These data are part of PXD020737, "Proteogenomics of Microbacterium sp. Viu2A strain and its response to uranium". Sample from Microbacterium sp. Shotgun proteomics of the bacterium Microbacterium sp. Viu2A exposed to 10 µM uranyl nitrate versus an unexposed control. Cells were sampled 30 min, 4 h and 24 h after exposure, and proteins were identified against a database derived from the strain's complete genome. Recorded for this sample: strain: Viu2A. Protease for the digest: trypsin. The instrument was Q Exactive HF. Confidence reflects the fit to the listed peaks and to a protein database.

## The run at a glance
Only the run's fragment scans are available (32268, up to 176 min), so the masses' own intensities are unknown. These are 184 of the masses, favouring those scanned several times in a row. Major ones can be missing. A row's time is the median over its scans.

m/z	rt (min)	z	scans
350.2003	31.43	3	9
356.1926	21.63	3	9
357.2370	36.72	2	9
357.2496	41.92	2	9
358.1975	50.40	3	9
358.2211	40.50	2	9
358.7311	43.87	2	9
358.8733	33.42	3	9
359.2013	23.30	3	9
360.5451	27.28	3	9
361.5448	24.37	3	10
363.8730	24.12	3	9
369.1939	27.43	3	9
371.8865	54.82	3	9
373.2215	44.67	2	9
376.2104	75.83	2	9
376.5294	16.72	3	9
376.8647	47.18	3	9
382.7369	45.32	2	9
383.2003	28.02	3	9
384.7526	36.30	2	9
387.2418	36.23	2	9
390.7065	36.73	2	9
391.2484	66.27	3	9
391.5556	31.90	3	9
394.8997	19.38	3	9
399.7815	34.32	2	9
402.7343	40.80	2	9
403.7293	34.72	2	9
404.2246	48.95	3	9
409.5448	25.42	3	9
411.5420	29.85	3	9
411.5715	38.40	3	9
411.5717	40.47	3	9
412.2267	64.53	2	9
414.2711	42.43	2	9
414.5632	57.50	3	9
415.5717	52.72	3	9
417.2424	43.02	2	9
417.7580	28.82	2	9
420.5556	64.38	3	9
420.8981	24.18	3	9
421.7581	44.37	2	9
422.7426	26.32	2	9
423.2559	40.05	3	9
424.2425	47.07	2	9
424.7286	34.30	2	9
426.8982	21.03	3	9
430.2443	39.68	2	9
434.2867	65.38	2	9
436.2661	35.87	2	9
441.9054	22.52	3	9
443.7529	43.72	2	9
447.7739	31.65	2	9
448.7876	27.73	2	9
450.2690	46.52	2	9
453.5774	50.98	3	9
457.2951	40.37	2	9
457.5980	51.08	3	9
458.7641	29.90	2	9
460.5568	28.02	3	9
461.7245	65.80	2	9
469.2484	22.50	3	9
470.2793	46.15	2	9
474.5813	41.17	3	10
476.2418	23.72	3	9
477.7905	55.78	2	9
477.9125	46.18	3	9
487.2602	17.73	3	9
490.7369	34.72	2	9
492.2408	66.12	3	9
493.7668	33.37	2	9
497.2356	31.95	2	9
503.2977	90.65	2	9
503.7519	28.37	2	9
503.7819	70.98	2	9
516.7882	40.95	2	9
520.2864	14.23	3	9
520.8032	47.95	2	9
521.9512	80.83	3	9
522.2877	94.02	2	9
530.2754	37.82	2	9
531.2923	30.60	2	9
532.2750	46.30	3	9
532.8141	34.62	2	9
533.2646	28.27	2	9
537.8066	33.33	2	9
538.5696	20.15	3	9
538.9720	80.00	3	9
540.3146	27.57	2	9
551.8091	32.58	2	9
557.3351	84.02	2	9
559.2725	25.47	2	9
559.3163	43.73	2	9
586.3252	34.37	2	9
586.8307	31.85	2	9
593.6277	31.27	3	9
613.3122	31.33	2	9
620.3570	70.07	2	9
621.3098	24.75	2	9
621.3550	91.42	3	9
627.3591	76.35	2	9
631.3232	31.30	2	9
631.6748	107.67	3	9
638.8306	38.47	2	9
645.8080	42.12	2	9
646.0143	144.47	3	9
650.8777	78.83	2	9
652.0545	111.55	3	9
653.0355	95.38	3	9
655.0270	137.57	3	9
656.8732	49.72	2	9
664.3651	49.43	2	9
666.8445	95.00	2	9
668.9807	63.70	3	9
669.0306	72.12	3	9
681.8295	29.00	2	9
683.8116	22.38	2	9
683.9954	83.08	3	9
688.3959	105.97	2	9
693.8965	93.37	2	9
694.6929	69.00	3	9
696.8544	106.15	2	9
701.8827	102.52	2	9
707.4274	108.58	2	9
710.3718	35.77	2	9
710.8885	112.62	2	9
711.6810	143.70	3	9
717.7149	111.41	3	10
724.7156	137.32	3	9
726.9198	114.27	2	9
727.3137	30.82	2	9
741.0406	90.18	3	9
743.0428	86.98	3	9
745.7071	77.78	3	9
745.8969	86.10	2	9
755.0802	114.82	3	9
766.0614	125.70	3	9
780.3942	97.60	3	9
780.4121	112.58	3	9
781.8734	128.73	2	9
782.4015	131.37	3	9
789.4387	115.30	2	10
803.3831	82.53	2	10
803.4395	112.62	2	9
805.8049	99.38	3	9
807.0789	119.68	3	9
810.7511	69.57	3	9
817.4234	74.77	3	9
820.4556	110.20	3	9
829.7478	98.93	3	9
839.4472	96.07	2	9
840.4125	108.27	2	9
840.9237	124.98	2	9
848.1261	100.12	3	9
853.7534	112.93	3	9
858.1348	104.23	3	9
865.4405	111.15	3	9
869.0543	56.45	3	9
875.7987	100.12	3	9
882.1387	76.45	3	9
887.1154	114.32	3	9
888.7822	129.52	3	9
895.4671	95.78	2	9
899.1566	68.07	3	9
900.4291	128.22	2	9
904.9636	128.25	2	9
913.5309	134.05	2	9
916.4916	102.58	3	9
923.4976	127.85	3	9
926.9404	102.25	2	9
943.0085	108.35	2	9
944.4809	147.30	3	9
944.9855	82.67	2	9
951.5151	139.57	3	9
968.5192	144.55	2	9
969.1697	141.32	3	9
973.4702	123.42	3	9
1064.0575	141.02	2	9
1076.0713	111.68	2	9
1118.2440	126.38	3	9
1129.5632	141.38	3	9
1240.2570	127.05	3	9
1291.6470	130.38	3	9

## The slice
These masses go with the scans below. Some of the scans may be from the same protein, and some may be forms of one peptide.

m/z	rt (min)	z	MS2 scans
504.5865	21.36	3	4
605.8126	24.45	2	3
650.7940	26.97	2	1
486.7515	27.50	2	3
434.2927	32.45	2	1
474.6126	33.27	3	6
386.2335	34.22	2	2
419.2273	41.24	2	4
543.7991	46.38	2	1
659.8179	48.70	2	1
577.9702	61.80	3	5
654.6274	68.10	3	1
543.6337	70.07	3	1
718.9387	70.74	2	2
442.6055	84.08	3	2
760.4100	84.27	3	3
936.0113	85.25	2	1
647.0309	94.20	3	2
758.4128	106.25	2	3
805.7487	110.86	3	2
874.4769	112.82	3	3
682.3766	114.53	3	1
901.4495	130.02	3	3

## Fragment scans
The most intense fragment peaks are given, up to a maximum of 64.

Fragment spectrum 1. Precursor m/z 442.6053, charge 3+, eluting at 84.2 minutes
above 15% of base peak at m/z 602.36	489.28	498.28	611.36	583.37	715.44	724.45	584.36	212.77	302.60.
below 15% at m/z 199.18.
Assigned peaks: {"y4": 489.28, "y5 +L": 602.36, "y6 +L": 715.44, "b6": 498.28, "b7 +L": 611.36, "b8 +L": 724.45, "y5-H2O": 584.36, "a7": 583.37}
Putative peptide: RGGGVALLLSNIR (0.90)

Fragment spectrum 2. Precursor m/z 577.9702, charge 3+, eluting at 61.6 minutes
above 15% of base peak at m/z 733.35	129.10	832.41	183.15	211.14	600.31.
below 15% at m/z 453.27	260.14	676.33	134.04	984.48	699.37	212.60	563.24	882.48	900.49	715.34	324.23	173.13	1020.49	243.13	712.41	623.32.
Assigned peaks: {"y1 +D": 134.04, "y5": 563.24, "y6 +I": 676.33, "y7 +G": 733.35, "y8 +V": 832.41, "y10 +ST": 1020.49, "b2 +MK": 260.14, "b6": 712.41, "b8 +ST": 900.49, "y7-H2O": 715.34, "b8-H2O": 882.48, "PI-CO internal": 183.15, "PI internal": 211.14, "IE internal": 243.13, "PII internal": 324.23, "PIIE internal": 453.27}
Putative peptide: MKPIIESTVGIRGTDD (0.90)

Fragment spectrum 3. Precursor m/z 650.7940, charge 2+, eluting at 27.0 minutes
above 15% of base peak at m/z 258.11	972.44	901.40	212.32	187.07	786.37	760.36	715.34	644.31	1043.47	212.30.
Assigned peaks: {"y6": 644.31, "y7 +A": 715.34, "y8 +A": 786.37, "y9 +D": 901.40, "y10 +A": 972.44, "y11 +A": 1043.47, "b2 +AD": 187.07, "b3 +A": 258.11}
Putative peptide: ADAAADAAEDAGPR (0.99)

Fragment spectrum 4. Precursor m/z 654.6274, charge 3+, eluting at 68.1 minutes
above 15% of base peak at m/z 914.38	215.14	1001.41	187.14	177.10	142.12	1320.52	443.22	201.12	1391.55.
Assigned peaks: {"y3 +HMR": 443.22, "y8": 914.38, "y9 +S": 1001.41, "y12 +GFD": 1320.52, "y13 +A": 1391.55, "b2 +LT": 215.14, "a2": 187.14}
Putative peptide: LTGADLAGFDSPGSDDHMR (0.90)

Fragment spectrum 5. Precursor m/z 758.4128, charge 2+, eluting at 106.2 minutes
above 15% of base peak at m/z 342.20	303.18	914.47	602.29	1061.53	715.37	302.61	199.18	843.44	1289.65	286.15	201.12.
Assigned peaks: {"y2 +QR": 303.18, "y5 +PSD": 602.29, "y6 +L": 715.37, "y7 +Q": 843.44, "y8 +A": 914.47, "y9 +F": 1061.53, "y11 +DL": 1289.65, "b3 +LLD": 342.20, "y2-NH3": 286.15, "a2": 199.18}
Putative peptide: LLDLFAQLPSDQR (0.99)

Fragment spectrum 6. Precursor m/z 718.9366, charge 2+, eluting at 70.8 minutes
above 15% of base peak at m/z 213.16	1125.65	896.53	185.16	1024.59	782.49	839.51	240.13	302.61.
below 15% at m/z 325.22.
Assigned peaks: {"y8": 782.49, "y9 +G": 839.51, "y10 +G": 896.53, "y12 +GA": 1024.59, "y13 +T": 1125.65, "b2 +VL": 213.16, "a2": 185.16}
Putative peptide: VLVTGAGGPAGVAVIR (0.90)

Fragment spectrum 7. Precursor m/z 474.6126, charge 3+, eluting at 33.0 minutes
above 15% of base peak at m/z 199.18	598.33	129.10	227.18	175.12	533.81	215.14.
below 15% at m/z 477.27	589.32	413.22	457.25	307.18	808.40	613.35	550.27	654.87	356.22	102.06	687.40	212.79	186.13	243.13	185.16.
Assigned peaks: {"y1 +R": 175.12, "y5": 457.25, "y6 +R": 613.35, "y6^2": 307.18, "y8^2 +PD": 413.22, "y9^2 +K": 477.27, "y10^2 +I": 533.81, "y11^2 +E": 598.33, "y12^2 +I": 654.87, "b2 +LI": 227.18, "b3 +E": 356.22, "y8-NH3": 808.40, "y11-H2O^2": 589.32, "a2": 199.18, "IE-CO internal": 215.14, "IE internal": 243.13, "E immonium": 102.06}
Putative peptide: LIEIKPDRGPGAR (0.99)

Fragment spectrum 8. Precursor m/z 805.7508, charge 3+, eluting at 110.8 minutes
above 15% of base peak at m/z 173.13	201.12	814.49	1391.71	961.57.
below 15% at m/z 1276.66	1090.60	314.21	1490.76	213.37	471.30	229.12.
Assigned peaks: {"y4": 471.30, "y7 +PVF": 814.49, "y8 +F": 961.57, "y9 +E": 1090.60, "y10 +W": 1276.66, "y11 +D": 1391.71, "y12 +V": 1490.76, "b2 +TV": 201.12, "b3 +L": 314.21, "a2": 173.13}
Putative peptide: TVLAGPDAEAVDWEFPVFAKPR (0.90)

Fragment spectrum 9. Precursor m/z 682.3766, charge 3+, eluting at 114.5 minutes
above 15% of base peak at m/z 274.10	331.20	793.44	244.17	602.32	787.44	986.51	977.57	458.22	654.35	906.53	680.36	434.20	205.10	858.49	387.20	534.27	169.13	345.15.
Assigned peaks: no ion series assigned
Putative peptide: unknown

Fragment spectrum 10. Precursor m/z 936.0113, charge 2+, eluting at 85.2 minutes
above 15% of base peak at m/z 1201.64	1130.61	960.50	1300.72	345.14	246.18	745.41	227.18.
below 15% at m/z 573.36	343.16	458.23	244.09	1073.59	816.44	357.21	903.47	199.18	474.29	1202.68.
Assigned peaks: no ion series assigned
Putative peptide: none found

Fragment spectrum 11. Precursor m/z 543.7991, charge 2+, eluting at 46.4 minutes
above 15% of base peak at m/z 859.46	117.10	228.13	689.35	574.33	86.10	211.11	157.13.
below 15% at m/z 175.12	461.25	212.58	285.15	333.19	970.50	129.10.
Assigned peaks: {"y1 +R": 175.12, "y3 +SA": 333.19, "y4 +Q": 461.25, "y5 +L": 574.33, "y6 +D": 689.35, "y8 +GL": 859.46, "b2 +VQ": 228.13, "b3 +G": 285.15, "y9-NH3": 970.50, "b2-NH3": 211.11, "L/I immonium": 86.10}
Putative peptide: VQGLDLQSAR (0.99)

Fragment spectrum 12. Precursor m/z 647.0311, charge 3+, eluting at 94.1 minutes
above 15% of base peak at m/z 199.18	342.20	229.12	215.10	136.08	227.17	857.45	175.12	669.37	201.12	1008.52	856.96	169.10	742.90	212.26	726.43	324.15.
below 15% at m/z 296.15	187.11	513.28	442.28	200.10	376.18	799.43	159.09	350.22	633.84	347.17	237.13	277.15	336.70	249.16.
Assigned peaks: {"y1 +R": 175.12, "y4 +APV": 442.28, "y6 +QR": 726.43, "y9^2 +PSD": 513.28, "y11^2 +QL": 633.84, "y12^2 +A": 669.37, "y13^2 +F": 742.90, "y15^2 +DL": 856.96, "b2 +LL": 227.17, "b3 +D": 342.20, "y9-NH3": 1008.52, "a2": 199.18, "AP internal": 169.10, "AQ internal": 200.10, "LD-CO internal": 201.12, "LD internal": 229.12, "DLF internal": 376.18, "y15^2 13C": 857.45}
Putative peptide: LLDLFAQLPSDQRAPVR (0.99)

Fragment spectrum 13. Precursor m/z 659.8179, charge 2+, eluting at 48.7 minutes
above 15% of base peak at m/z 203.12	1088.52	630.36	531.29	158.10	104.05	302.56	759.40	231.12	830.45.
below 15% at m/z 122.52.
Assigned peaks: {"y5": 531.29, "y6 +V": 630.36, "y7 +E": 759.40, "y8 +A": 830.45, "y10 +EE": 1088.52, "b2 +MV": 231.12, "a2": 203.12, "M immonium": 104.05}
Putative peptide: MVEEAEVVEGAR (0.90)

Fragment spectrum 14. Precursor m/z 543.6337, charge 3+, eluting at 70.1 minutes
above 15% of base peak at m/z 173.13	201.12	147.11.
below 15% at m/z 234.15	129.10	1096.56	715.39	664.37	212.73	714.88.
Assigned peaks: {"y1 +K": 147.11, "y2 +S": 234.15, "y12^2": 664.37, "y13^2 +T": 714.88, "b2 +SI": 201.12, "y1-H2O": 129.10, "a2": 173.13, "y13^2 13C": 715.39}
Putative peptide: SITGPDIVRLDEVSK (0.90)

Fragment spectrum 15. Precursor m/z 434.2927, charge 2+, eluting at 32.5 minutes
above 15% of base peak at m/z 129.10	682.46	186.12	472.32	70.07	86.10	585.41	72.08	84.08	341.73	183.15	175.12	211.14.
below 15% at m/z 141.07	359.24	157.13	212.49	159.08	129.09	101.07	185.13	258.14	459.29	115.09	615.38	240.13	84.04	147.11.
Assigned peaks: {"y1 +R": 175.12, "y3 +LA": 359.24, "y4 +L": 472.32, "y5 +L": 585.41, "y6 +P": 682.46, "y6^2": 341.73, "b2 +GK": 186.12, "LA-CO internal": 157.13, "PL-CO internal": 183.15, "LA internal": 185.13, "PL internal": 211.14, "P immonium": 70.07, "K-NH3 immonium": 84.08, "L/I immonium": 86.10}
Putative peptide: GKPLLLAR (0.99)

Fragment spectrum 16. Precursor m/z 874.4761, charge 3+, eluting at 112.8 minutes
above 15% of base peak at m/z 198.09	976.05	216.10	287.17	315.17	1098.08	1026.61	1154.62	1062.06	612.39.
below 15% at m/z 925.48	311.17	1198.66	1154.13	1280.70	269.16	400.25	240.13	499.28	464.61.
Assigned peaks: {"y5": 612.39, "y9": 1026.61, "y11 +GD": 1198.66, "y18^2": 976.05, "y20^2 +GD": 1062.06, "y22^2 +LA": 1154.13, "b3 +GSA": 216.10, "b4 +V": 315.17, "b6 +LA": 499.28, "y12-NH3": 1280.70, "b3-H2O": 198.09, "a4": 287.17}
Putative peptide: GSAVLAGDPGSWLLVGDETAIPAIRR (0.90)

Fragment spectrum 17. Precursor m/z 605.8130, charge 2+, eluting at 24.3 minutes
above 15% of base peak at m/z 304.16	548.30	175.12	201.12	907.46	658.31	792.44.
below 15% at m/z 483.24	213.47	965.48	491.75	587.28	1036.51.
Assigned peaks: {"y1 +R": 175.12, "y2 +E": 304.16, "y5 +PGE": 587.28, "y6 +A": 658.31, "y9^2 +PAR": 491.75, "y10^2 +L": 548.30, "b9": 907.46, "b10 +E": 1036.51, "y9-NH3": 965.48, "y9-NH3^2": 483.24, "a2": 201.12}
Putative peptide: DLPARAPGEER (0.99)

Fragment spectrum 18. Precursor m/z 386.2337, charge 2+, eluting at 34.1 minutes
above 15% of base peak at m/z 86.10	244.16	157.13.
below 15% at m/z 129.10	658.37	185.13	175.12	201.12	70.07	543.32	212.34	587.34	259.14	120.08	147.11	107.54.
Assigned peaks: {"y1 +K": 147.11, "y2 +P": 244.16, "y5 +ITE": 587.34, "y6 +A": 658.37, "b2 +LA": 185.13, "y1-H2O": 129.10, "a2": 157.13, "P immonium": 70.07, "L/I immonium": 86.10}
Putative peptide: LAITEPK (0.98)

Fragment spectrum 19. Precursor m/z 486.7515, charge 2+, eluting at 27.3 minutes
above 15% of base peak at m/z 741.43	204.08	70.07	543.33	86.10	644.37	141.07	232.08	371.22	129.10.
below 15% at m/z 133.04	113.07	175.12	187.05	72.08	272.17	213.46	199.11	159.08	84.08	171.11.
Assigned peaks: {"y1 +R": 175.12, "y2 +P": 272.17, "y5 +GLT": 543.33, "y6 +T": 644.37, "y7 +P": 741.43, "y7^2": 371.22, "b2 +C(cam)A": 232.08, "a1": 133.04, "a2": 204.08, "TG-H2O internal": 141.07, "TG internal": 159.08, "GL internal": 171.11, "PT internal": 199.11, "P immonium": 70.07, "L/I immonium": 86.10}
Putative peptide: C(cam)APTGLTPR (0.99)

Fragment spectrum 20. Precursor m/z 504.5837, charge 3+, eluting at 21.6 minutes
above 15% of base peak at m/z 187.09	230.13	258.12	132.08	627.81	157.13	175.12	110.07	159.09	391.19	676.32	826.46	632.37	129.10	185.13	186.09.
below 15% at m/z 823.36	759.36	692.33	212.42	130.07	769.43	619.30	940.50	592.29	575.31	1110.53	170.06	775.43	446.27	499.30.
Assigned peaks: {"y1 +R": 175.12, "y3 +SE": 391.19, "y5 +KL": 632.37, "y6 +H": 769.43, "y7 +G": 826.46, "y8 +N": 940.50, "y10^2 +NE": 592.29, "y11^2 +A": 627.81, "b2 +AW": 258.12, "y11-NH3^2": 619.30, "a2": 230.13, "AN internal": 186.09, "H immonium": 110.07, "W immonium": 159.09}
Putative peptide: AWANENGHKLSER (0.99)

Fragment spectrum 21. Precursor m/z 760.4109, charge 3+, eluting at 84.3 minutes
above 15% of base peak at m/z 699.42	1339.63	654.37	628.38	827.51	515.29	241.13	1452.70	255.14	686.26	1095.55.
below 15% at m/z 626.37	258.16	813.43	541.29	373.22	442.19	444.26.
Assigned peaks: no ion series assigned
Putative peptide: unknown

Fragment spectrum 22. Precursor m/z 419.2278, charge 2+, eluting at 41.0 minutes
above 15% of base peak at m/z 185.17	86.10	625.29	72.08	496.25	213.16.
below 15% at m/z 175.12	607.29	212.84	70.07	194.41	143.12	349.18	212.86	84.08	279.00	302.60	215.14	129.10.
Assigned peaks: {"y1 +R": 175.12, "y3 +SS": 349.18, "y4 +F": 496.25, "y5 +E": 625.29, "b2 +VL": 213.16, "y5-H2O": 607.29, "a2": 185.17, "V immonium": 72.08, "L/I immonium": 86.10}
Putative peptide: VLEFSSR (0.99)

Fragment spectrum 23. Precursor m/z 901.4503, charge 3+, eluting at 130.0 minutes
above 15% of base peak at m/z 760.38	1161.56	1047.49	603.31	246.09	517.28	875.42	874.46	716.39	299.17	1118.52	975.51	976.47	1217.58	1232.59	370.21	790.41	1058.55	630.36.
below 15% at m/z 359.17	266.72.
Assigned peaks: {"y5": 603.31, "y6 +L": 716.39, "y8 +SA": 874.46, "y9 +T": 975.51, "y11 +DA": 1161.56, "y12 +A": 1232.59, "b3 +AVQ": 299.17, "b4 +A": 370.21, "b5 +F": 517.28, "b6 +I": 630.36}
Putative peptide: AVQAFIPIDSDAELADATSALGEELR (0.90)

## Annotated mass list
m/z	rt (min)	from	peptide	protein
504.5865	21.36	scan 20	AWANENGHKLSER	Lsr2 family protein (A0AAD3ZZ37)
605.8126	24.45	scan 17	DLPARAPGEER	gcvT
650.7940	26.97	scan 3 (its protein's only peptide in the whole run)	ADAAADAAEDAGPR	Epoxide hydrolase (A0AAD3X2Z8) (rests on one peptide)
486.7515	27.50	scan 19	C(cam)APTGLTPR	ATP-grasp domain-containing protein (A0AAD3ZYL4)
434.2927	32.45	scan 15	GKPLLLAR	gcvT
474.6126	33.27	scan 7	LIEIKPDRGPGAR	deaD
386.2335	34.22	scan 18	LAITEPK	Aldose 1-epimerase family protein (A0AAJ5VC82)
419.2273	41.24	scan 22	VLEFSSR	otsB
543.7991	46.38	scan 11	VQGLDLQSAR	Tetratricopeptide repeat protein (A0AAD4A074)
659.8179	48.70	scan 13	MVEEAEVVEGAR	murD
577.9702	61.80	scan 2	MKPIIESTVGIRGTDD	Uncharacterized protein (A0A4Y4B7H5)
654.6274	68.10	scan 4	LTGADLAGFDSPGSDDHMR	mxcB
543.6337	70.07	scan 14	SITGPDIVRLDEVSK	ABC transporter ATP-binding protein (A0AAJ5SHY4)
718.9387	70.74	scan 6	VLVTGAGGPAGVAVIR	ATP-grasp domain-containing protein (A0AAD3ZYL4)
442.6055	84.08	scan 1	RGGGVALLLSNIR	nrdE
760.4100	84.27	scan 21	not assigned	-
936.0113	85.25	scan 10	not assigned	-
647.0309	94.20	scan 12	LLDLFAQLPSDQRAPVR	Tetratricopeptide repeat protein (A0AAD4A074)
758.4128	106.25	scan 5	LLDLFAQLPSDQR	Tetratricopeptide repeat protein (A0AAD4A074)
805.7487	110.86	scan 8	TVLAGPDAEAVDWEFPVFAKPR	ATP-grasp domain-containing protein (A0AAD3ZYL4)
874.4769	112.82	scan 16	GSAVLAGDPGSWLLVGDETAIPAIRR	mxcB
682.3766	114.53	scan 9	not assigned	-
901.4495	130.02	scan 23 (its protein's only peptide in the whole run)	AVQAFIPIDSDAELADATSALGEELR	MMPL family transporter (A0AAD3X3F4) (rests on one peptide)

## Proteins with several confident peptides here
- Scans 4 and 16: 2 peptides of Siderophore-interacting protein (mxcB, A0A4Y4BBF9, Microbacterium maritypicum). These scans cover residues 39-57 and 122-147 of its 255 residues.
- Scans 5, 11 and 12: 3 peptides of Tetratricopeptide repeat protein (F6W70_07775, A0AAD4A074, Microbacterium maritypicum). These scans cover residues 220-229 and 262-278 of its 307 residues.
- Scans 6, 8 and 19: 3 peptides of ATP-grasp domain-containing protein (F6W70_14220, A0AAD3ZYL4, Microbacterium maritypicum). These scans cover residues 5-20 and 121-151 of its 329 residues.
- Scans 15 and 17: 2 peptides of Aminomethyltransferase (gcvT, A0A4Y4B4X4, Microbacterium maritypicum). These scans cover residues 140-150 and 212-219 of its 400 residues.